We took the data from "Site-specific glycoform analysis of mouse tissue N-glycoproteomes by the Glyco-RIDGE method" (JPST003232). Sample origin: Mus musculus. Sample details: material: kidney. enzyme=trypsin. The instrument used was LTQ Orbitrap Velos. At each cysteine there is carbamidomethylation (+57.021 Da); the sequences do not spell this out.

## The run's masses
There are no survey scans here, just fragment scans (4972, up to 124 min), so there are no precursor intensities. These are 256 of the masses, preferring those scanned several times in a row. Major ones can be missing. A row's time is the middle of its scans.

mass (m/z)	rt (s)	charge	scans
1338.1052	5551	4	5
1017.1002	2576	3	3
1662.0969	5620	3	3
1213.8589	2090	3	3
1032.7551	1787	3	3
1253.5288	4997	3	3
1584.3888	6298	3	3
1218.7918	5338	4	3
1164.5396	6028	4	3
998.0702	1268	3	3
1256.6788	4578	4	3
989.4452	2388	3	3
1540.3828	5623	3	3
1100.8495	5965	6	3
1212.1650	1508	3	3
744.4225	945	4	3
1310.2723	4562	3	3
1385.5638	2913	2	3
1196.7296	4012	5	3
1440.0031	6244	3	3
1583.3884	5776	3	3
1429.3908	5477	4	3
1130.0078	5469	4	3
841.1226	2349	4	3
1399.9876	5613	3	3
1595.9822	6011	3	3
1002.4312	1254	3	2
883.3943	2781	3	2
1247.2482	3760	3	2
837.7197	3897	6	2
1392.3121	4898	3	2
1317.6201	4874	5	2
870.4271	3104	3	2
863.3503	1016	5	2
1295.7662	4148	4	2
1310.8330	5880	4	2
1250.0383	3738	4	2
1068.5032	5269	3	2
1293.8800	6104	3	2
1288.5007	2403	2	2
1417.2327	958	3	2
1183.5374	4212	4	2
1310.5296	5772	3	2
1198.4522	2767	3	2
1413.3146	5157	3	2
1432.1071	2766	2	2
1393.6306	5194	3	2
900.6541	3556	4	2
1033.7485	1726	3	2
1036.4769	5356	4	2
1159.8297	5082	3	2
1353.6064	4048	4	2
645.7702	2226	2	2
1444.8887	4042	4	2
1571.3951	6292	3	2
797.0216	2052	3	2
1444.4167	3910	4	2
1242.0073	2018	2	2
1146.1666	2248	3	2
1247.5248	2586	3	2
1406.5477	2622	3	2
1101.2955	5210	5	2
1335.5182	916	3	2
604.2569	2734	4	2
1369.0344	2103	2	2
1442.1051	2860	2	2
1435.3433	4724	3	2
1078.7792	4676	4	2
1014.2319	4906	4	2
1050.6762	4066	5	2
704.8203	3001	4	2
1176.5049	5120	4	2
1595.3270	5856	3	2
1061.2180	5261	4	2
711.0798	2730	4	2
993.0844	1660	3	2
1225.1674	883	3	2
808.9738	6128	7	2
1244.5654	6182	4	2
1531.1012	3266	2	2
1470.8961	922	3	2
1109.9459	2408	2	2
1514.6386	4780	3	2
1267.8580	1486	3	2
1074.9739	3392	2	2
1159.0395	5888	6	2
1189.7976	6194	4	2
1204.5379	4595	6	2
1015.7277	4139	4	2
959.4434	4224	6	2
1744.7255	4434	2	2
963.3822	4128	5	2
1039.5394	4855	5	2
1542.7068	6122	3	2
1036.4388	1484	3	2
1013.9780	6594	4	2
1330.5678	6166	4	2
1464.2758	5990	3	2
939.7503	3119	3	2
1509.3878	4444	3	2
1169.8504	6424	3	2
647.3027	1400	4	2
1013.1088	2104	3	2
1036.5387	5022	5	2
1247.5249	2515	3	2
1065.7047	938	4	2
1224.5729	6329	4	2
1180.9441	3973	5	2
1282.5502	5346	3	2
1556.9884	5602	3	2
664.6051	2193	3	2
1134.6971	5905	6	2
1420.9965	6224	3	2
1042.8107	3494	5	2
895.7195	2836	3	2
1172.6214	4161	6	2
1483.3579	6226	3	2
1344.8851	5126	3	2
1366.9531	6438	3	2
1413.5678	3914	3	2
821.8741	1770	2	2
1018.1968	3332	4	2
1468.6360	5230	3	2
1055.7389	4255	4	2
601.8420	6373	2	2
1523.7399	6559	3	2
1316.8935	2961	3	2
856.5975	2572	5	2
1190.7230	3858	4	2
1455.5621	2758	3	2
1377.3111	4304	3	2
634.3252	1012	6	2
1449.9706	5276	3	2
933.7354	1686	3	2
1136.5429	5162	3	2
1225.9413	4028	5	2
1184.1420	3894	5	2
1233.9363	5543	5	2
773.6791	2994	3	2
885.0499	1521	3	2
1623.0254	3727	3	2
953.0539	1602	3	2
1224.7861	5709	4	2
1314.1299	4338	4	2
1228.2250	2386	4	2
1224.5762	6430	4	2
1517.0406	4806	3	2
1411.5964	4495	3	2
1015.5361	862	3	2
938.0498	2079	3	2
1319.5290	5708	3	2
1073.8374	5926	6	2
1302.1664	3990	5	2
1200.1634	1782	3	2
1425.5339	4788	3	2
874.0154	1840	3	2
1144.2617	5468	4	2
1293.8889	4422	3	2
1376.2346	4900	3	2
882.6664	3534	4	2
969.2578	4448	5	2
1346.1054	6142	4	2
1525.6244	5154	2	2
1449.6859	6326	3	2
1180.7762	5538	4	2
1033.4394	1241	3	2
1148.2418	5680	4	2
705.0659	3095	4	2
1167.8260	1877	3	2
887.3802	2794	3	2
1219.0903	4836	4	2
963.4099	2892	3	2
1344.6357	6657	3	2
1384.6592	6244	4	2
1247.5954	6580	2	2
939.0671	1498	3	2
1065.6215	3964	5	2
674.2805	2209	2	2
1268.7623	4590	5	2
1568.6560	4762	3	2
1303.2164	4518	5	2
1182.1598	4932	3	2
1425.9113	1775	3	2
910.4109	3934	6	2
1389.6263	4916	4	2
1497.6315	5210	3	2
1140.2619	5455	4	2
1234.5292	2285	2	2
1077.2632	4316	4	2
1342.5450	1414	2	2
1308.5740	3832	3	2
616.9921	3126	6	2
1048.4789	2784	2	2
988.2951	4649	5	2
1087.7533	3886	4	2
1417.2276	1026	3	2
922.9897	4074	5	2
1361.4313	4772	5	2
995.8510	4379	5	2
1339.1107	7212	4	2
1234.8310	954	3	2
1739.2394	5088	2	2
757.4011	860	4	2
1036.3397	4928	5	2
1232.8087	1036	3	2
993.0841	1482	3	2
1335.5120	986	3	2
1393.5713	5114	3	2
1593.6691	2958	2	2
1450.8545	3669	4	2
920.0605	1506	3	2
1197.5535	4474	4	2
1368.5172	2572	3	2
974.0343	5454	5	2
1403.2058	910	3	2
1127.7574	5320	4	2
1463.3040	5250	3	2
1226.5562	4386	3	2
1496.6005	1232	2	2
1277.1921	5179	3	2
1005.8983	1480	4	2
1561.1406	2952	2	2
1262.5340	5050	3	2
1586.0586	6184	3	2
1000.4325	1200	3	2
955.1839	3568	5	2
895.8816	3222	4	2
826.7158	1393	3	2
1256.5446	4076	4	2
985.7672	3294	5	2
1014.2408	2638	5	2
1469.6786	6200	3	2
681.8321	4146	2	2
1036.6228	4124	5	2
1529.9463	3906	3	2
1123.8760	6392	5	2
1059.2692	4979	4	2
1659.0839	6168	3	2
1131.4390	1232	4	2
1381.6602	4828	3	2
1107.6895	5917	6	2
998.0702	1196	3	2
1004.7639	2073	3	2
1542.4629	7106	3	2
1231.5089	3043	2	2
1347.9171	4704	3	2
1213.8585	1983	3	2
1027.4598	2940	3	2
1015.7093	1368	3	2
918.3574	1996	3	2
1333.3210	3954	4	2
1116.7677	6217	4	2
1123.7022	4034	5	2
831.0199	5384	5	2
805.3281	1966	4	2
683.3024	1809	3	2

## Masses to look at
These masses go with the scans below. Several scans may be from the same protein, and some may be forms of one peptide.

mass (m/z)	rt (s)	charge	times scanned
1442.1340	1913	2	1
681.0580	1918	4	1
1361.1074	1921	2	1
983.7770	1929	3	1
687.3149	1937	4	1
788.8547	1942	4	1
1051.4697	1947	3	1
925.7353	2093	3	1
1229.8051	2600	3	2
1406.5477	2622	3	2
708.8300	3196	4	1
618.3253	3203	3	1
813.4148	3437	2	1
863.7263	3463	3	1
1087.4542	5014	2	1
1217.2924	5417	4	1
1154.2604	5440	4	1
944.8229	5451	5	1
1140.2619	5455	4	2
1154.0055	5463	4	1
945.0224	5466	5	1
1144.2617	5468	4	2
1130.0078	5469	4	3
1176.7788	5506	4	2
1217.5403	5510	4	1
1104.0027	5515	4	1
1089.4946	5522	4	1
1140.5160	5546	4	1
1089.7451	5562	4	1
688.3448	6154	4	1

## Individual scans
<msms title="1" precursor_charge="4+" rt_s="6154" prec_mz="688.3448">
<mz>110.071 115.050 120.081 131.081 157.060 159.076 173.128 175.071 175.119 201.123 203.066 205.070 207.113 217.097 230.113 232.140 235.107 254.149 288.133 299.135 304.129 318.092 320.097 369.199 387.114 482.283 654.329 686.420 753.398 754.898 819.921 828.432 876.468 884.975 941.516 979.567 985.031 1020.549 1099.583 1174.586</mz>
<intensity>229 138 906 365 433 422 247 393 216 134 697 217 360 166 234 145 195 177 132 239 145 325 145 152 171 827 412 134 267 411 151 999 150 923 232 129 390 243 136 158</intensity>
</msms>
Peptide: SN[+0.9840]DSFSAASIIFSNGRDLLVGDLHGR picked at isotope +1
Assignment confidence: fairly confident
Fragment assignments: {"175.119": "y1 +R", "232.140": "y2 +G", "369.199": "y3 +H", "482.283": "y4 +L", "654.329": "y6 +GD", "753.398": "y7 +V", "979.567": "y9 +LL", "754.898": "y14++", "828.432": "y15++ +F", "884.975": "y16++ +I", "941.516": "y17++ +I", "985.031": "y18++ +S", "1020.549": "y19++ +A", "1099.583": "y21++ +SA", "203.066": "b2 +SN[+0.9840]", "318.092": "b3 +D", "819.921": "y15-NH3++", "876.468": "y16-NH3++", "387.114": "b4-H2O", "175.071": "a2", "131.081": "internal SA-CO", "159.076": "internal SA", "173.128": "internal SI-CO", "201.123": "internal SI", "207.113": "internal SF-CO", "217.097": "internal SF-H2O", "230.113": "internal SAA", "235.107": "internal SF", "110.071": "immonium H", "120.081": "immonium F"}

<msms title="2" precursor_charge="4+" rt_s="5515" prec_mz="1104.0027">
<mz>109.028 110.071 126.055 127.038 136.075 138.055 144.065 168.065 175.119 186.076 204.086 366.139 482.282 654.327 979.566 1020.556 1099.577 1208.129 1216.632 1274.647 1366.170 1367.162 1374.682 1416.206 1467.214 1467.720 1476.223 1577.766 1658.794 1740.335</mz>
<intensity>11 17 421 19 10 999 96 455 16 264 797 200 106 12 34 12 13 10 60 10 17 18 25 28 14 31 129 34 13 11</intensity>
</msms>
Peptide: SN[+1663.6082]DSFSAASIIFSNGRDLLVGDLHGR picked at isotope +1
Assignment confidence: fairly confident
Fragment assignments: {"175.119": "y1 +R", "482.282": "y4 +LHG", "654.327": "y6 +GD", "979.566": "y9 +LLV", "1020.556": "y19++", "1099.577": "y21++ +SA", "1216.632": "y23++ +SF", "1208.129": "y23-NH3++", "138.055": "ox HexNAc fragment", "144.065": "ox HexNAc fragment", "168.065": "ox HexNAc-2H2O", "186.076": "ox HexNAc-H2O", "204.086": "ox HexNAc", "366.139": "ox HexHexNAc", "1374.682": "Y0++", "1476.223": "Y1++", "1577.766": "Y2++", "1658.794": "Y3++", "110.071": "immonium H"}

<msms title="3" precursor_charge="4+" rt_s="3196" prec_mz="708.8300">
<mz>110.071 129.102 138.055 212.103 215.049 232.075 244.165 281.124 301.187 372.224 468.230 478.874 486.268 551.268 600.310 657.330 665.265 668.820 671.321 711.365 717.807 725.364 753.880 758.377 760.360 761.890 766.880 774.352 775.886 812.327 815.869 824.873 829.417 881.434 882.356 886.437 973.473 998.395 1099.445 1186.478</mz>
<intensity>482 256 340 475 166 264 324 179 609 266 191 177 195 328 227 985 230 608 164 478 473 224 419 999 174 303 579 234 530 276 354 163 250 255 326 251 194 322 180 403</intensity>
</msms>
Peptide: SRSHT[+79.9663]SEDARLNITPNSGATGNNAGPK
Assignment confidence: tentative
Other possibilities: SRSHTS[+79.9663]EDARLNITPNSGATGNNAGPK - doubtful
Fragment assignments, taking the likeliest candidate: {"244.165": "y2 +PK", "301.187": "y3 +G", "372.224": "y4 +A", "486.268": "y5 +N", "600.310": "y6 +N", "657.330": "y7 +G", "758.377": "y8 +T", "829.417": "y9 +A", "886.437": "y10 +G", "973.473": "y11 +S", "468.230": "b4", "717.807": "b12++", "478.874": "b12+++", "774.352": "b13++ +I", "824.873": "b14++ +T", "129.102": "y1-H2O", "551.268": "b5-H3PO4", "668.820": "b12-H3PO4++", "725.364": "b13-H3PO4++", "775.886": "b14-H3PO4++", "815.869": "b14-H2O++", "881.434": "b16-H3PO4++", "212.103": "internal PN", "110.071": "immonium H"}

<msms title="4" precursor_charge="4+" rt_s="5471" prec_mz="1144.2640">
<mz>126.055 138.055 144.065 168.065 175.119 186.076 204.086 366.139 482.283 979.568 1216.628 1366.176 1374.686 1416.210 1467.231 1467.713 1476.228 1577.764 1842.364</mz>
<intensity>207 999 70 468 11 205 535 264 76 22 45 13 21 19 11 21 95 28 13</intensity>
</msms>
Peptide: unassigned

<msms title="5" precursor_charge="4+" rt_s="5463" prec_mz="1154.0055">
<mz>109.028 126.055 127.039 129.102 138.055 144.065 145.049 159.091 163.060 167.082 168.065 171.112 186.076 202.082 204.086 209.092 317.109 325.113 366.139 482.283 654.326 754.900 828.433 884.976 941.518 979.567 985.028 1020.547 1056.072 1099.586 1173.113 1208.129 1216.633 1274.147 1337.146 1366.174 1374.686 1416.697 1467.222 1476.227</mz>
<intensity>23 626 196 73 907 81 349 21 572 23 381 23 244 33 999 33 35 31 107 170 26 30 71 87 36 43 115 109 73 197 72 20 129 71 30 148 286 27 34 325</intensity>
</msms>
Peptide: SN[+1864.6342]DSFSAASIIFSNGRDLLVGDLHGR
Assignment confidence: fairly confident
Fragment assignments: {"482.283": "y4", "654.326": "y6 +GD", "979.567": "y9 +LLV", "754.900": "y14++", "828.433": "y15++ +F", "884.976": "y16++ +I", "941.518": "y17++ +I", "985.028": "y18++ +S", "1020.547": "y19++ +A", "1056.072": "y20++ +A", "1099.586": "y21++ +S", "1173.113": "y22++ +F", "1216.633": "y23++ +S", "1274.147": "y24++ +D", "202.082": "b2 +SN", "317.109": "b3 +D", "1208.129": "y23-NH3++", "138.055": "ox HexNAc fragment", "144.065": "ox HexNAc fragment", "168.065": "ox HexNAc-2H2O", "186.076": "ox HexNAc-H2O", "204.086": "ox HexNAc", "366.139": "ox HexHexNAc", "1374.686": "Y0++", "1476.227": "Y1++"}

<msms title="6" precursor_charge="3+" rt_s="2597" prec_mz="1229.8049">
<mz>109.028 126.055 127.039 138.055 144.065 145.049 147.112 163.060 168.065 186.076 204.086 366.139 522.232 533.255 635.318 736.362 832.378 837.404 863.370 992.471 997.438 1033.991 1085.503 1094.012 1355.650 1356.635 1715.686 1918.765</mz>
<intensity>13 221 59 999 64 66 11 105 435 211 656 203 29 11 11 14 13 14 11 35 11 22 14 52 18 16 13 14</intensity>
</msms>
Peptide: DSSDEANCTTLCSQK with an N-glycan of about 1972 Da, composition not settled
Assignment confidence: fairly confident
Fragment assignments: {"147.112": "y1 +K", "522.232": "y4 +CSQ", "635.318": "y5 +L", "736.362": "y6 +T", "837.404": "y7 +T", "997.438": "y8 +C", "138.055": "ox HexNAc fragment", "144.065": "ox HexNAc fragment", "168.065": "ox HexNAc-2H2O", "186.076": "ox HexNAc-H2O", "204.086": "ox HexNAc", "366.139": "ox HexHexNAc", "1715.686": "Y0", "1918.765": "Y1"}

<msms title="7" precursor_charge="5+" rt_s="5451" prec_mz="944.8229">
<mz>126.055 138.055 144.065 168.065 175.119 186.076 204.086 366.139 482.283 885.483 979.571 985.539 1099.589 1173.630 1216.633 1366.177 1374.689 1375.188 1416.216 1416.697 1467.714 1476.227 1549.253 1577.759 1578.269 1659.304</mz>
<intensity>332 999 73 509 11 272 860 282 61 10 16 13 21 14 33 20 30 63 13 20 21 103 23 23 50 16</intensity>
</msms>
Peptide: SN[+1971.7189]DSFSAASIIFSNGRDLLVGDLHGR
Assignment confidence: fairly confident
Fragment assignments: {"175.119": "y1 +R", "482.283": "y4 +LHG", "979.571": "y9", "1099.589": "y21++", "1216.633": "y23++ +SF", "138.055": "ox HexNAc fragment", "144.065": "ox HexNAc fragment", "168.065": "ox HexNAc-2H2O", "186.076": "ox HexNAc-H2O", "204.086": "ox HexNAc", "366.139": "ox HexHexNAc", "1374.689": "Y0++", "1476.227": "Y1++", "1549.253": "Y1+Fuc++", "1577.759": "Y2++", "1375.188": "Y0++ iso1", "1578.269": "Y2++ iso1"}

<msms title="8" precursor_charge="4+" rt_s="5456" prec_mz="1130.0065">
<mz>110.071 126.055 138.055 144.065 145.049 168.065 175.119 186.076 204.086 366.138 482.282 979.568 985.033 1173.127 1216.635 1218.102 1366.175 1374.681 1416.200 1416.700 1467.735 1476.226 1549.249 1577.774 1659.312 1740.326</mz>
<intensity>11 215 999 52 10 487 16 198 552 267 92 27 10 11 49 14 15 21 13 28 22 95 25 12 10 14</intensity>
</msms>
Peptide: SN[+1768.6395]DSFSAASIIFSNGRDLLVGDLHGR
Assignment confidence: fairly confident
Fragment assignments: {"175.119": "y1 +R", "482.282": "y4 +LHG", "979.568": "y9", "985.033": "y18++", "1173.127": "y22++", "1216.635": "y23++ +S", "138.055": "ox HexNAc fragment", "144.065": "ox HexNAc fragment", "168.065": "ox HexNAc-2H2O", "186.076": "ox HexNAc-H2O", "204.086": "ox HexNAc", "366.138": "ox HexHexNAc", "1374.681": "Y0++", "1476.226": "Y1++", "1549.249": "Y1+Fuc++", "1577.774": "Y2++", "110.071": "immonium H"}

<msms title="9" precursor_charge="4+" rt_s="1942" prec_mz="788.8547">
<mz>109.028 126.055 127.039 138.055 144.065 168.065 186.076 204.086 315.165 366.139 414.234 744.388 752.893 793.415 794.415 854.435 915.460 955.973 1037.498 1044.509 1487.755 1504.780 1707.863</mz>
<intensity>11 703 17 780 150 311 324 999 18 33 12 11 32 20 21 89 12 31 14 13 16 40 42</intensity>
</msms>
Peptide: VSQVLHEGGHNVTK with an N-glycan of about 1648 Da, composition not settled
Assignment confidence: fairly confident
Fragment assignments: {"315.165": "b3 +VSQ", "414.234": "b4 +V", "793.415": "b7 +LHE", "1044.509": "b10 +GGH", "138.055": "ox HexNAc fragment", "144.065": "ox HexNAc fragment", "168.065": "ox HexNAc-2H2O", "186.076": "ox HexNAc-H2O", "204.086": "ox HexNAc", "366.139": "ox HexHexNAc", "752.893": "Y0++", "854.435": "Y1++", "955.973": "Y2++", "1504.780": "Y0", "1707.863": "Y1", "794.415": "b7 iso1"}

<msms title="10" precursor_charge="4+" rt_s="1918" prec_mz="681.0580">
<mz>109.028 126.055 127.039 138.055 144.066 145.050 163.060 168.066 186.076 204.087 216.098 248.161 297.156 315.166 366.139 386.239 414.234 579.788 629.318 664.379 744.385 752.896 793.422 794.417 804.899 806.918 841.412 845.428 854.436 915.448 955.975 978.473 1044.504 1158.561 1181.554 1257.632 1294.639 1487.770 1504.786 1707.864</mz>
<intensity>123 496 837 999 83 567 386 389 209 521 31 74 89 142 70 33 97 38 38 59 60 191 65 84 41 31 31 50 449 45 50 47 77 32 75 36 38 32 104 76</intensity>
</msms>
Peptide: VSQVLHEGGHN[+1216.4229]VTK
Assignment confidence: fairly confident
Fragment assignments: {"248.161": "y2 +TK", "841.412": "y8", "978.473": "y9 +H", "315.166": "b3 +VSQ", "414.234": "b4 +V", "664.379": "b6 +LH", "793.422": "b7 +E", "1158.561": "b11", "579.788": "b11++", "1257.632": "b12 +V", "629.318": "b12++", "297.156": "b3-H2O", "386.239": "a4", "138.055": "ox HexNAc fragment", "144.066": "ox HexNAc fragment", "168.066": "ox HexNAc-2H2O", "186.076": "ox HexNAc-H2O", "204.087": "ox HexNAc", "366.139": "ox HexHexNAc", "752.896": "Y0++", "854.436": "Y1++", "955.975": "Y2++", "1504.786": "Y0", "1707.864": "Y1", "216.098": "internal SQ"}

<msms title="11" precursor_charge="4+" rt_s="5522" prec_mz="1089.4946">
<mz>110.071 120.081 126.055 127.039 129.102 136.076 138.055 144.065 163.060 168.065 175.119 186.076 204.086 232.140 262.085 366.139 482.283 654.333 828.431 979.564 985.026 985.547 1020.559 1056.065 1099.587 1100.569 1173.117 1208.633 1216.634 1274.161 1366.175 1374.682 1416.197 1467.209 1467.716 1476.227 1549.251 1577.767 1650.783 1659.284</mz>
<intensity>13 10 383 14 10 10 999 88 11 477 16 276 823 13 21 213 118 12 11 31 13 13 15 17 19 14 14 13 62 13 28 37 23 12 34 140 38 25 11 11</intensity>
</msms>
Peptide: SN[+1606.5867]DSFSAASIIFSNGRDLLVGDLHGR
Assignment confidence: fairly confident
Fragment assignments: {"175.119": "y1 +R", "232.140": "y2 +G", "482.283": "y4 +LH", "654.333": "y6 +GD", "979.564": "y9 +LLV", "828.431": "y15++", "985.026": "y18++ +SII", "1020.559": "y19++ +A", "1056.065": "y20++ +A", "1099.587": "y21++ +S", "1173.117": "y22++ +F", "1216.634": "y23++ +S", "1274.161": "y24++ +D", "138.055": "ox HexNAc fragment", "144.065": "ox HexNAc fragment", "168.065": "ox HexNAc-2H2O", "186.076": "ox HexNAc-H2O", "204.086": "ox HexNAc", "366.139": "ox HexHexNAc", "1374.682": "Y0++", "1476.227": "Y1++", "1549.251": "Y1+Fuc++", "1577.767": "Y2++", "1650.783": "Y2+Fuc++", "110.071": "immonium H", "120.081": "immonium F"}

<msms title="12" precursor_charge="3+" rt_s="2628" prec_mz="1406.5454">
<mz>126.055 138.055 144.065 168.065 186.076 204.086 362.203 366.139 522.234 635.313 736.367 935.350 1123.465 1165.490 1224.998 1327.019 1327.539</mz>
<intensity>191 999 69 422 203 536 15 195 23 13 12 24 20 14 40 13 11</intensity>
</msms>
Peptide: VDCRDSSDEANCTTLCSQK plus an N-glycan near 1972 Da; its composition is open
Assignment confidence: fairly confident
Fragment assignments: {"362.203": "y3 +SQK", "522.234": "y4 +C", "635.313": "y5 +L", "736.367": "y6 +T", "935.350": "b8", "1165.490": "y10-NH3", "138.055": "ox HexNAc fragment", "144.065": "ox HexNAc fragment", "168.065": "ox HexNAc-2H2O", "186.076": "ox HexNAc-H2O", "204.086": "ox HexNAc", "366.139": "ox HexHexNAc", "1123.465": "Y0++", "1224.998": "Y1++"}

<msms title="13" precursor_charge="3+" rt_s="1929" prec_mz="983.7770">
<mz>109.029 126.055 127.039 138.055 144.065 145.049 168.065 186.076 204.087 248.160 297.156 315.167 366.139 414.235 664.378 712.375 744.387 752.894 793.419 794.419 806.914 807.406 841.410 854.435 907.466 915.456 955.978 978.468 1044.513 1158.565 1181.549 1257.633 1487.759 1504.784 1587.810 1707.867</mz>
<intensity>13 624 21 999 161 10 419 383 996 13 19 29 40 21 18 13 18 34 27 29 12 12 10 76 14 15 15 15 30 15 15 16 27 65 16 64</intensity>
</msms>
Peptide: VSQVLHEGGHNVTK, glycosylated (about 1445 Da of glycan, composition uncertain)
Assignment confidence: fairly confident
Fragment assignments: {"248.160": "y2 +TK", "712.375": "y7", "841.410": "y8 +E", "978.468": "y9 +H", "315.167": "b3 +VSQ", "414.235": "b4 +V", "664.378": "b6 +LH", "793.419": "b7 +E", "907.466": "b9 +GG", "1044.513": "b10 +H", "1158.565": "b11 +N", "1257.633": "b12 +V", "297.156": "b3-H2O", "138.055": "ox HexNAc fragment", "144.065": "ox HexNAc fragment", "168.065": "ox HexNAc-2H2O", "186.076": "ox HexNAc-H2O", "204.087": "ox HexNAc", "366.139": "ox HexHexNAc", "752.894": "Y0++", "854.435": "Y1++", "955.978": "Y2++", "1504.784": "Y0", "1707.867": "Y1"}

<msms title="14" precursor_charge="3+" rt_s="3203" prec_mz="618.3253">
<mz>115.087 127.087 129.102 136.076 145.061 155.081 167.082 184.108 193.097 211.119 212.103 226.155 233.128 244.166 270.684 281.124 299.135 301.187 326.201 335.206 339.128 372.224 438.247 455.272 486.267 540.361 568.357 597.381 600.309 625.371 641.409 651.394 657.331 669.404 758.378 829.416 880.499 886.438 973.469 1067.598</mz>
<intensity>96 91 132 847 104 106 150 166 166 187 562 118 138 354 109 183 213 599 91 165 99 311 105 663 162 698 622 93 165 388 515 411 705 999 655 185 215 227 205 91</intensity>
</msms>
Peptide: ARLNITPNSGATGNNAGPK
Assignment confidence: confident
Fragment assignments: {"244.166": "y2 +PK", "301.187": "y3 +G", "372.224": "y4 +A", "486.267": "y5 +N", "600.309": "y6 +N", "657.331": "y7 +G", "758.378": "y8 +T", "829.416": "y9 +A", "886.438": "y10 +G", "973.469": "y11 +S", "455.272": "b4", "568.357": "b5 +I", "669.404": "b6 +T", "335.206": "b6++", "880.499": "b8 +PN", "129.102": "y1-H2O", "226.155": "y2-H2O", "211.119": "b2-NH3", "438.247": "b4-NH3", "651.394": "b6-H2O", "326.201": "b6-H2O++", "540.361": "a5", "641.409": "a6", "127.087": "internal GP-CO", "145.061": "internal SG", "155.081": "internal GP", "184.108": "internal PN-CO", "212.103": "internal PN", "281.124": "internal PNS-H2O", "299.135": "internal PNS"}

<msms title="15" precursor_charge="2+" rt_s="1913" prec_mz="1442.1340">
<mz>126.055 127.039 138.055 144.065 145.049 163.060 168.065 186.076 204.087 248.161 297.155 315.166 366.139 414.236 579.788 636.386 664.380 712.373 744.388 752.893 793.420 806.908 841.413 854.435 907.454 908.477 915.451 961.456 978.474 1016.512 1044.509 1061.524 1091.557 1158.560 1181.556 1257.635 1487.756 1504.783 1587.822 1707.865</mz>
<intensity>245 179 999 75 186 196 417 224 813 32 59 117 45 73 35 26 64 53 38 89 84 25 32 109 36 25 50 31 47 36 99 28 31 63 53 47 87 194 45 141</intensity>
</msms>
Peptide: VSQVLHEGGHN[+1378.4757]VTK
Assignment confidence: fairly confident
Fragment assignments: {"248.161": "y2 +TK", "712.373": "y7", "841.413": "y8 +E", "978.474": "y9 +H", "1091.557": "y10 +L", "315.166": "b3 +VSQ", "414.236": "b4 +V", "664.380": "b6 +LH", "793.420": "b7 +E", "907.454": "b9 +GG", "1044.509": "b10 +H", "1158.560": "b11 +N", "579.788": "b11++", "1257.635": "b12 +V", "961.456": "y9-NH3", "297.155": "b3-H2O", "636.386": "a6", "138.055": "ox HexNAc fragment", "144.065": "ox HexNAc fragment", "168.065": "ox HexNAc-2H2O", "186.076": "ox HexNAc-H2O", "204.087": "ox HexNAc", "366.139": "ox HexHexNAc", "752.893": "Y0++", "854.435": "Y1++", "1504.783": "Y0", "1707.865": "Y1"}

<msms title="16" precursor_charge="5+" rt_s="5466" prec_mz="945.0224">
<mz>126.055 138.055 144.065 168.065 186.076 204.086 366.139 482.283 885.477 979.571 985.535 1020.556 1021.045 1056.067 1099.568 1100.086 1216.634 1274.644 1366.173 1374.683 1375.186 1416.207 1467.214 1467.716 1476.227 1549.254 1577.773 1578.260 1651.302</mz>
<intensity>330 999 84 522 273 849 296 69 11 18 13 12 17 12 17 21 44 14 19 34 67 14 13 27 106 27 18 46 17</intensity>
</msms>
Peptide: SN[+1971.7189]DSFSAASIIFSNGRDLLVGDLHGR picked at isotope +1
Assignment confidence: fairly confident
Fragment assignments: {"482.283": "y4", "979.571": "y9", "1020.556": "y19++", "1056.067": "y20++ +A", "1099.568": "y21++ +S", "1216.634": "y23++ +SF", "138.055": "ox HexNAc fragment", "144.065": "ox HexNAc fragment", "168.065": "ox HexNAc-2H2O", "186.076": "ox HexNAc-H2O", "204.086": "ox HexNAc", "366.139": "ox HexHexNAc", "1374.683": "Y0++", "1476.227": "Y1++", "1549.254": "Y1+Fuc++", "1577.773": "Y2++", "1375.186": "Y0++ iso1"}

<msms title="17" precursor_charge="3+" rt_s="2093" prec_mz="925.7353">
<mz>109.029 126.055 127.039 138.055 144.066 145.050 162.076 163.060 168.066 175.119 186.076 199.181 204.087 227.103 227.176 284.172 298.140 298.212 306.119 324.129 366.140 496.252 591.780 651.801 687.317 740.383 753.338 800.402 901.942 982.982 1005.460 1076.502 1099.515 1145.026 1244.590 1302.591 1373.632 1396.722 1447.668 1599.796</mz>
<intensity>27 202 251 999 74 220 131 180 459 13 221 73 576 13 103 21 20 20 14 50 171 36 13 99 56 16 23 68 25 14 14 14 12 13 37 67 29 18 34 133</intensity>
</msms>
Peptide: ILAPEASHSN[+1378.4757]TTR
Assignment confidence: fairly confident
Fragment assignments: {"175.119": "y1 +R", "1099.515": "y10", "227.176": "b2 +IL", "298.212": "b3 +A", "199.181": "a2", "138.055": "ox HexNAc fragment", "144.066": "ox HexNAc fragment", "168.066": "ox HexNAc-2H2O", "186.076": "ox HexNAc-H2O", "204.087": "ox HexNAc", "366.140": "ox HexHexNAc", "800.402": "Y1++", "901.942": "Y2++", "982.982": "Y3++", "1145.026": "Y5++", "1396.722": "Y0", "1599.796": "Y1", "227.103": "internal PE", "298.140": "internal APE"}

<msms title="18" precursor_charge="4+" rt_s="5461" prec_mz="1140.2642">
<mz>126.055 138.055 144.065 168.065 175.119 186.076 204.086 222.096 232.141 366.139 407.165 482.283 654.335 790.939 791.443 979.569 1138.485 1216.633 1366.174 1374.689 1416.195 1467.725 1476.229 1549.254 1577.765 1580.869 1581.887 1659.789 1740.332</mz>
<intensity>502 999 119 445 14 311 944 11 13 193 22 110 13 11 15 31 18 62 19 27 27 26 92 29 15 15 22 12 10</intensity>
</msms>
Peptide: SN[+1809.6661]DSFSAASIIFSNGRDLLVGDLHGR
Assignment confidence: fairly confident
Fragment assignments: {"175.119": "y1 +R", "232.141": "y2 +G", "482.283": "y4 +LH", "654.335": "y6 +GD", "979.569": "y9 +LLV", "1216.633": "y23++", "138.055": "ox HexNAc fragment", "144.065": "ox HexNAc fragment", "168.065": "ox HexNAc-2H2O", "186.076": "ox HexNAc-H2O", "204.086": "ox HexNAc", "366.139": "ox HexHexNAc", "1374.689": "Y0++", "1476.229": "Y1++", "1549.254": "Y1+Fuc++", "1577.765": "Y2++"}

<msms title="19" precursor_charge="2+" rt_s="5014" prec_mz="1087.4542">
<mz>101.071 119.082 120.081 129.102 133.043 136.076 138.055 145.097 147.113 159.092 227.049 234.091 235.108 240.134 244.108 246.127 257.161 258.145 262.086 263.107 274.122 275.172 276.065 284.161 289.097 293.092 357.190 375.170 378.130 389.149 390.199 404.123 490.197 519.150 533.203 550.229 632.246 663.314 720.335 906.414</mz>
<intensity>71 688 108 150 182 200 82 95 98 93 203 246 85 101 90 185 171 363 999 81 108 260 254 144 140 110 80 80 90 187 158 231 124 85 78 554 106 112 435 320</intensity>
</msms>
Peptide: TCIDFDDCQIWGICDQK
Assignment confidence: confident
Fragment assignments: {"147.113": "y1 +K", "275.172": "y2 +Q", "390.199": "y3 +D", "550.229": "y4 +C", "663.314": "y5 +I", "720.335": "y6 +G", "906.414": "y7 +W", "262.086": "b2 +TC", "375.170": "b3 +I", "490.197": "b4 +D", "129.102": "y1-H2O", "257.161": "y2-H2O", "258.145": "y2-NH3", "533.203": "y4-NH3", "234.091": "a2", "244.108": "internal WG", "246.127": "internal CI-CO", "274.122": "internal CI", "276.065": "internal DC", "289.097": "internal CQ", "357.190": "internal IWG", "378.130": "internal DFD", "389.149": "internal CID", "404.123": "internal DCQ", "519.150": "internal DDCQ", "101.071": "immonium Q", "120.081": "immonium F", "133.043": "immonium C(cam)", "159.092": "immonium W"}

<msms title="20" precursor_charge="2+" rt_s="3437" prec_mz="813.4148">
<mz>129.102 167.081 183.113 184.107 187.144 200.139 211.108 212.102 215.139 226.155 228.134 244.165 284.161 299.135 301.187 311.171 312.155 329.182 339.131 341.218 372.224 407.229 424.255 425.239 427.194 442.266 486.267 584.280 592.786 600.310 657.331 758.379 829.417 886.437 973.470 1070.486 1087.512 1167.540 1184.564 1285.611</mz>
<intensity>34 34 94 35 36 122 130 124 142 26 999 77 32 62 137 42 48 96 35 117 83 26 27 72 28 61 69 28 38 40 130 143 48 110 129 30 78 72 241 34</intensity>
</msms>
Relative to scan 14, this peptide measures about 227.14 Da lighter. Shared peaks include scan 14's y4, y5, y6, y7, y8, y9, y10 and y11. Shifted by that mass: that scan's b4 to 228.134 (b2 here), b5 to 341.218 (b3 here), b6 to 442.266 (b4 here).
Peptide: LNITPNSGATGNNAGPK
Assignment confidence: confident
Fragment assignments: {"244.165": "y2 +PK", "301.187": "y3 +G", "372.224": "y4 +A", "486.267": "y5 +N", "600.310": "y6 +N", "657.331": "y7 +G", "758.379": "y8 +T", "829.417": "y9 +A", "886.437": "y10 +G", "973.470": "y11 +S", "1087.512": "y12 +N", "1184.564": "y13 +P", "592.786": "y13++", "1285.611": "y14 +T", "228.134": "b2 +LN", "341.218": "b3 +I", "442.266": "b4 +T", "129.102": "y1-H2O", "226.155": "y2-H2O", "284.161": "y3-NH3", "1070.486": "y12-NH3", "1167.540": "y13-NH3", "211.108": "b2-NH3", "424.255": "b4-H2O", "425.239": "b4-NH3", "200.139": "a2", "184.107": "internal PN-CO", "187.144": "internal IT-CO", "212.102": "internal PN", "215.139": "internal IT", "299.135": "internal PNS", "311.171": "internal NIT-H2O", "329.182": "internal NIT", "427.194": "internal PNSGA"}

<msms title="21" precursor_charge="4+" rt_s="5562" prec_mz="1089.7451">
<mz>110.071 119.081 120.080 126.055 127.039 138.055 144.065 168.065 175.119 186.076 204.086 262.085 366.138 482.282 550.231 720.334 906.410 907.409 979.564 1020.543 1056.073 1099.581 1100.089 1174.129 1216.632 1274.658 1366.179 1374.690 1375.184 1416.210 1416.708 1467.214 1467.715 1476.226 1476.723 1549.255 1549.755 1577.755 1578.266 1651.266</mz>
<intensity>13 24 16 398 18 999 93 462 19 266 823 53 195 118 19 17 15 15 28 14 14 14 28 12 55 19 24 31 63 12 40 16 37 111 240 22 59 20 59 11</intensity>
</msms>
Peptide: SN[+1606.5867]DSFSAASIIFSNGRDLLVGDLHGR picked at isotope +1
Assignment confidence: fairly confident
Fragment assignments: {"175.119": "y1 +R", "482.282": "y4 +LHG", "979.564": "y9", "1020.543": "y19++", "1056.073": "y20++ +A", "1099.581": "y21++ +S", "1216.632": "y23++ +SF", "138.055": "ox HexNAc fragment", "144.065": "ox HexNAc fragment", "168.065": "ox HexNAc-2H2O", "186.076": "ox HexNAc-H2O", "204.086": "ox HexNAc", "366.138": "ox HexHexNAc", "1374.690": "Y0++", "1476.226": "Y1++", "1549.255": "Y1+Fuc++", "1577.755": "Y2++", "110.071": "immonium H", "120.080": "immonium F", "1100.089": "y21++ iso1", "1375.184": "Y0++ iso1", "1476.723": "Y1++ iso1", "1549.755": "Y1+Fuc++ iso1", "1578.266": "Y2++ iso1"}

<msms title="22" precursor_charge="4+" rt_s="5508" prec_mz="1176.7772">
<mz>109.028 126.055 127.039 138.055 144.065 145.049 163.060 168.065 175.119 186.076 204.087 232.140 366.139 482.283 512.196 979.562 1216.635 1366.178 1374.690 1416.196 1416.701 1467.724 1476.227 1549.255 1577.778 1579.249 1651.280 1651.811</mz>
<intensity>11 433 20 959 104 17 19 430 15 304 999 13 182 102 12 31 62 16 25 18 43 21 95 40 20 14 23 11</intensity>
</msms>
Peptide: SNDSFSAASIIFSNGRDLLVGDLHGR carrying about 1956 Da of N-glycan of unsettled composition
Assignment confidence: fairly confident
Fragment assignments: {"175.119": "y1 +R", "232.140": "y2 +G", "482.283": "y4 +LH", "979.562": "y9", "1216.635": "y23++", "138.055": "ox HexNAc fragment", "144.065": "ox HexNAc fragment", "168.065": "ox HexNAc-2H2O", "186.076": "ox HexNAc-H2O", "204.087": "ox HexNAc", "366.139": "ox HexHexNAc", "512.196": "ox HexHexNAcFuc", "1374.690": "Y0++", "1476.227": "Y1++", "1549.255": "Y1+Fuc++", "1577.778": "Y2++"}

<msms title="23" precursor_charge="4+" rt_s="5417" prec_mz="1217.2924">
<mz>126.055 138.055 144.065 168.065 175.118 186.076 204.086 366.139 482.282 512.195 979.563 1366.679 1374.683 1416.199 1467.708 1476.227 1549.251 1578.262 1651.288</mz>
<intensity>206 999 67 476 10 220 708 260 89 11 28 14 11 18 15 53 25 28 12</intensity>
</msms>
Peptide: unknown

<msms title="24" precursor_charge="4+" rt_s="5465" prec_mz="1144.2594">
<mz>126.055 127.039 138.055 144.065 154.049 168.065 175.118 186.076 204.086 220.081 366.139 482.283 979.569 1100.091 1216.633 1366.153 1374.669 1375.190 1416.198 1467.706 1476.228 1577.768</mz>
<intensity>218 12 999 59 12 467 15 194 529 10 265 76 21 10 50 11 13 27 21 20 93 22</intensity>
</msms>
Peptide: no confident match

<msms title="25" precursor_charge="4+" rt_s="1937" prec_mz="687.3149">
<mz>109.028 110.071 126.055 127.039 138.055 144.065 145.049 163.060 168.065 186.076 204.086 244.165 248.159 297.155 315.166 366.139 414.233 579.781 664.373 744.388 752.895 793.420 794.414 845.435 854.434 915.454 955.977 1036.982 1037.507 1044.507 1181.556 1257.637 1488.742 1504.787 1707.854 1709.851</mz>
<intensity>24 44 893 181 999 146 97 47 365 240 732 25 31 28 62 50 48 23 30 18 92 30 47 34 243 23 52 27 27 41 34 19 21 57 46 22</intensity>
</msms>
Peptide: VSQVLHEGGHNVTK, glycosylated (about 1241 Da of glycan, composition uncertain)
Assignment confidence: fairly confident
Fragment assignments: {"248.159": "y2 +TK", "315.166": "b3 +VSQ", "414.233": "b4 +V", "664.373": "b6 +LH", "793.420": "b7 +E", "1044.507": "b10 +GGH", "579.781": "b11++ +N", "1257.637": "b12 +V", "297.155": "b3-H2O", "138.055": "ox HexNAc fragment", "144.065": "ox HexNAc fragment", "168.065": "ox HexNAc-2H2O", "186.076": "ox HexNAc-H2O", "204.086": "ox HexNAc", "366.139": "ox HexHexNAc", "752.895": "Y0++", "854.434": "Y1++", "955.977": "Y2++", "1036.982": "Y3++", "1504.787": "Y0", "1707.854": "Y1", "110.071": "immonium H"}

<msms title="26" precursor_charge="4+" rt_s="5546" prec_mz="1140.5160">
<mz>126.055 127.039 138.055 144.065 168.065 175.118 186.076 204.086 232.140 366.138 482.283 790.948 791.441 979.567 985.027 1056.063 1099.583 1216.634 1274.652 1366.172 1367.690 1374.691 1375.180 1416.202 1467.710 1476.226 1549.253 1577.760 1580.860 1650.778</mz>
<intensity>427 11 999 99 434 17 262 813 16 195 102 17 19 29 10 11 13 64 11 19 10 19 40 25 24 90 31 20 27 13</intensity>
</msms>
Peptide: SN[+1809.6661]DSFSAASIIFSNGRDLLVGDLHGR picked at isotope +1
Assignment confidence: fairly confident
Fragment assignments: {"175.118": "y1 +R", "232.140": "y2 +G", "482.283": "y4 +LH", "979.567": "y9", "985.027": "y18++", "1056.063": "y20++ +AA", "1099.583": "y21++ +S", "1216.634": "y23++ +SF", "138.055": "ox HexNAc fragment", "144.065": "ox HexNAc fragment", "168.065": "ox HexNAc-2H2O", "186.076": "ox HexNAc-H2O", "204.086": "ox HexNAc", "366.138": "ox HexHexNAc", "1374.691": "Y0++", "1476.226": "Y1++", "1549.253": "Y1+Fuc++", "1577.760": "Y2++", "1650.778": "Y2+Fuc++"}

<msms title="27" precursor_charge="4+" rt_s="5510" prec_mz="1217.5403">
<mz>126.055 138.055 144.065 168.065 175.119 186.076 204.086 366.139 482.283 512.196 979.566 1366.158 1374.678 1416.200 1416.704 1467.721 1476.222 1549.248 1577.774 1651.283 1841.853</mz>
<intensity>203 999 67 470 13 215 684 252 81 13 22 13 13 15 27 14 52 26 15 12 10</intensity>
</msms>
Peptide: not identified

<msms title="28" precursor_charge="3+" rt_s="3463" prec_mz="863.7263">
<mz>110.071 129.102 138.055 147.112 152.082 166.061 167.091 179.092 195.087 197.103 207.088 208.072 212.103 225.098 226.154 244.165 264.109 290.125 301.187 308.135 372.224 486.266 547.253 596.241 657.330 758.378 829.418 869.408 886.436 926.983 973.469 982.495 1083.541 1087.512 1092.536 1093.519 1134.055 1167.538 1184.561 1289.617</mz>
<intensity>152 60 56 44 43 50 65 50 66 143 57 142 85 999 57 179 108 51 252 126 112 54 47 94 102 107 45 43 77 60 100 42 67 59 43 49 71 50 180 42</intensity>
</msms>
Compared with scan 14, the neutral mass is about 736.20 Da heavier. The peaks in common include scan 14's y3, y4, y5, y7, y8, y9, y10 and y11.
Peptide: SHT[+79.9663]SEDARLNITPNSGATGNNAGPK
Assignment confidence: fairly confident
Other possibilities: SHTS[+79.9663]EDARLNITPNSGATGNNAGPK - doubtful
Fragment assignments, taking the likeliest candidate: {"147.112": "y1 +K", "244.165": "y2 +P", "301.187": "y3 +G", "372.224": "y4 +A", "486.266": "y5 +N", "657.330": "y7 +GN", "758.378": "y8 +T", "829.418": "y9 +A", "886.436": "y10 +G", "973.469": "y11 +S", "1087.512": "y12 +N", "1184.561": "y13 +P", "926.983": "y19++", "1092.536": "y22++ +SED", "225.098": "b2 +SH", "596.241": "b10++", "129.102": "y1-H2O", "226.154": "y2-H2O", "869.408": "y10-NH3", "1167.538": "y13-NH3", "1134.055": "y23-H3PO4++", "207.088": "b2-H2O", "308.135": "b3-H3PO4", "547.253": "b10-H3PO4++", "197.103": "a2", "212.103": "internal PN", "110.071": "immonium H"}

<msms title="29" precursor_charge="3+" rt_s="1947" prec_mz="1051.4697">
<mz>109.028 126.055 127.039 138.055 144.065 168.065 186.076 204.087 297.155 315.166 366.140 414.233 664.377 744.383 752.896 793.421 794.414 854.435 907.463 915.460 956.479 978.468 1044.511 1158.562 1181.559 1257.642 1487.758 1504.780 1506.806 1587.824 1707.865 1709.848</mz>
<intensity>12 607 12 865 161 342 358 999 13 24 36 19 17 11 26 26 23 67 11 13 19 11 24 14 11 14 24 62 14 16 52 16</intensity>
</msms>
Peptide: VSQVLHEGGHNVTK, glycosylated (about 1648 Da of glycan, composition uncertain)
Assignment confidence: fairly confident
Fragment assignments: {"978.468": "y9", "315.166": "b3 +VSQ", "414.233": "b4 +V", "664.377": "b6 +LH", "793.421": "b7 +E", "907.463": "b9 +GG", "1044.511": "b10 +H", "1158.562": "b11 +N", "1257.642": "b12 +V", "297.155": "b3-H2O", "138.055": "ox HexNAc fragment", "144.065": "ox HexNAc fragment", "168.065": "ox HexNAc-2H2O", "186.076": "ox HexNAc-H2O", "204.087": "ox HexNAc", "366.140": "ox HexHexNAc", "752.896": "Y0++", "854.435": "Y1++", "1504.780": "Y0", "1707.865": "Y1"}

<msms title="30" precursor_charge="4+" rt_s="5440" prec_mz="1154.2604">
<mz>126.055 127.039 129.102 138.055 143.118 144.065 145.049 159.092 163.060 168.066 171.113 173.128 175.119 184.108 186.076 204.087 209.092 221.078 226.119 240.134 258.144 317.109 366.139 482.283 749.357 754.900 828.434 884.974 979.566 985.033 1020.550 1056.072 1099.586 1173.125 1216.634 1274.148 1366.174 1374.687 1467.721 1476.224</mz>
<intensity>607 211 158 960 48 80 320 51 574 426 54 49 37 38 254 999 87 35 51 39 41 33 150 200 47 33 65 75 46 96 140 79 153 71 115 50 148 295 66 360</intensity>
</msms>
Peptide: SN[+1864.6342]DSFSAASIIFSNGRDLLVGDLHGR picked at isotope +1
Assignment confidence: fairly confident
Fragment assignments: {"175.119": "y1 +R", "482.283": "y4 +LHG", "979.566": "y9", "754.900": "y14++", "828.434": "y15++ +F", "884.974": "y16++ +I", "985.033": "y18++ +SI", "1020.550": "y19++ +A", "1056.072": "y20++ +A", "1099.586": "y21++ +S", "1173.125": "y22++ +F", "1216.634": "y23++ +S", "1274.148": "y24++ +D", "317.109": "b3 +SND", "138.055": "ox HexNAc fragment", "144.065": "ox HexNAc fragment", "168.066": "ox HexNAc-2H2O", "186.076": "ox HexNAc-H2O", "204.087": "ox HexNAc", "366.139": "ox HexHexNAc", "1374.687": "Y0++", "1476.224": "Y1++"}

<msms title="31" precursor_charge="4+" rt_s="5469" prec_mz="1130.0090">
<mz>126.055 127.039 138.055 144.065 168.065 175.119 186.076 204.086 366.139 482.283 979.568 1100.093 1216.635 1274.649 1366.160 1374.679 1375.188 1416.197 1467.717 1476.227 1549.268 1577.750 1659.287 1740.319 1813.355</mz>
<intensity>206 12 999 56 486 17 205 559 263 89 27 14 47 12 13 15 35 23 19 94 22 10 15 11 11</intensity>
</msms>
Peptide: unknown

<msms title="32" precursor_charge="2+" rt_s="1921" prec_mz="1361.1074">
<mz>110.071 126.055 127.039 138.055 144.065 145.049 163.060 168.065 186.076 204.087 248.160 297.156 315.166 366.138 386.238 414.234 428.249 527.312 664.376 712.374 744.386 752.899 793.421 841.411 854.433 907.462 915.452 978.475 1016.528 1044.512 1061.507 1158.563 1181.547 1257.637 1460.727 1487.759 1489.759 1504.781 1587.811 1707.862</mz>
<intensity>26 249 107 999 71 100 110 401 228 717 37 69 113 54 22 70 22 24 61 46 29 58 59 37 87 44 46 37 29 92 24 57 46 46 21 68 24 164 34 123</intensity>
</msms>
Peptide: VSQVLHEGGHN[+1216.4229]VTK
Assignment confidence: fairly confident
Fragment assignments: {"248.160": "y2 +TK", "712.374": "y7", "841.411": "y8 +E", "978.475": "y9 +H", "315.166": "b3 +VSQ", "414.234": "b4 +V", "664.376": "b6 +LH", "793.421": "b7 +E", "907.462": "b9 +GG", "1044.512": "b10 +H", "1158.563": "b11 +N", "1257.637": "b12 +V", "297.156": "b3-H2O", "386.238": "a4", "1016.528": "a10", "138.055": "ox HexNAc fragment", "144.065": "ox HexNAc fragment", "168.065": "ox HexNAc-2H2O", "186.076": "ox HexNAc-H2O", "204.087": "ox HexNAc", "366.138": "ox HexHexNAc", "752.899": "Y0++", "854.433": "Y1++", "1504.781": "Y0", "1707.862": "Y1", "428.249": "internal SQVL", "110.071": "immonium H"}

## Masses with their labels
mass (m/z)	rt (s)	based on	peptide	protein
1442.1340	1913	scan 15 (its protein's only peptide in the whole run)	VSQVLHEGGHN[+1378.4757]VTK	Ugt3a2 (rests on one peptide)
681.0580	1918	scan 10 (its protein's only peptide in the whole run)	VSQVLHEGGHN[+1216.4229]VTK	Ugt3a2 (rests on one peptide)
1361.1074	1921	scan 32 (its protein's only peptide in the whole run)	VSQVLHEGGHN[+1216.4229]VTK	Ugt3a2 (rests on one peptide)
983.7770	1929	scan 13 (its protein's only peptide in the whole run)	VSQVLHEGGHNVTK plus an N-glycan near 1445 Da; its composition is open	Ugt3a2 (rests on one peptide)
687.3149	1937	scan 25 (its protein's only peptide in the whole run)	VSQVLHEGGHNVTK with an N-glycan of about 1241 Da, composition not settled	Ugt3a2 (rests on one peptide)
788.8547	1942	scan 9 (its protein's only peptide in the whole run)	VSQVLHEGGHNVTK plus an N-glycan near 1648 Da; its composition is open	Ugt3a2 (rests on one peptide)
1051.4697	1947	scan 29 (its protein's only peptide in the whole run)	VSQVLHEGGHNVTK plus an N-glycan near 1648 Da; its composition is open	Ugt3a2 (rests on one peptide)
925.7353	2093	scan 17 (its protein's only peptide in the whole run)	ILAPEASHSN[+1378.4757]TTR	Scnn1b (rests on one peptide)
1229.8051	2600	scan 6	DSSDEANCTTLCSQK plus an N-glycan near 1972 Da; its composition is open	Lrp2
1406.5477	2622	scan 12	VDCRDSSDEANCTTLCSQK with an N-glycan of about 1972 Da, composition not settled	Lrp2
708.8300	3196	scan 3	SRSHT[+79.9663]SEDARLNITPNSGATGNNAGPK (site uncertain)	Ndrg1
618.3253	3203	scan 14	ARLNITPNSGATGNNAGPK	Ndrg1
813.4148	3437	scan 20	LNITPNSGATGNNAGPK	Ndrg1
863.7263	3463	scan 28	SHT[+79.9663]SEDARLNITPNSGATGNNAGPK (site uncertain)	Ndrg1
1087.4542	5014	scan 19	TCIDFDDCQIWGICDQK	Lrp2
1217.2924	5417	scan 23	no label	-
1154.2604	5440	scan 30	SN[+1864.6342]DSFSAASIIFSNGRDLLVGDLHGR picked at isotope +1	Lrp2
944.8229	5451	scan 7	SN[+1971.7189]DSFSAASIIFSNGRDLLVGDLHGR	Lrp2
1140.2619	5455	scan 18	SN[+1809.6661]DSFSAASIIFSNGRDLLVGDLHGR	Lrp2
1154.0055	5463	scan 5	SN[+1864.6342]DSFSAASIIFSNGRDLLVGDLHGR	Lrp2
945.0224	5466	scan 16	SN[+1971.7189]DSFSAASIIFSNGRDLLVGDLHGR picked at isotope +1	Lrp2
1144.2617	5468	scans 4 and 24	no label	-
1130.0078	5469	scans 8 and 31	SN[+1768.6395]DSFSAASIIFSNGRDLLVGDLHGR	Lrp2
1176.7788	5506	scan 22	SNDSFSAASIIFSNGRDLLVGDLHGR, glycosylated (about 1956 Da of glycan, composition uncertain)	Lrp2
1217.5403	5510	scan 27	no label	-
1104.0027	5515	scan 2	SN[+1663.6082]DSFSAASIIFSNGRDLLVGDLHGR picked at isotope +1	Lrp2
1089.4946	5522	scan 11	SN[+1606.5867]DSFSAASIIFSNGRDLLVGDLHGR	Lrp2
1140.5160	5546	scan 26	SN[+1809.6661]DSFSAASIIFSNGRDLLVGDLHGR picked at isotope +1	Lrp2
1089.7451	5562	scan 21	SN[+1606.5867]DSFSAASIIFSNGRDLLVGDLHGR picked at isotope +1	Lrp2
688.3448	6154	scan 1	SN[+0.9840]DSFSAASIIFSNGRDLLVGDLHGR picked at isotope +1	Lrp2

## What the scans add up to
- Scans 1, 2, 5, 6, 7, 8, 11, 12, 16, 18, 19, 21, 22, 26 and 30: 4 peptides of Low-density lipoprotein receptor-related protein 2 (Lrp2, A2ARV4). These scans cover residues 168-186, 344-360 and 386-411 of its 4660 residues.
- Scans 3, 14, 20 and 28: 4 peptides of Protein NDRG1 (Ndrg1, Q62433). These scans cover residues 362-388 of its 394 residues.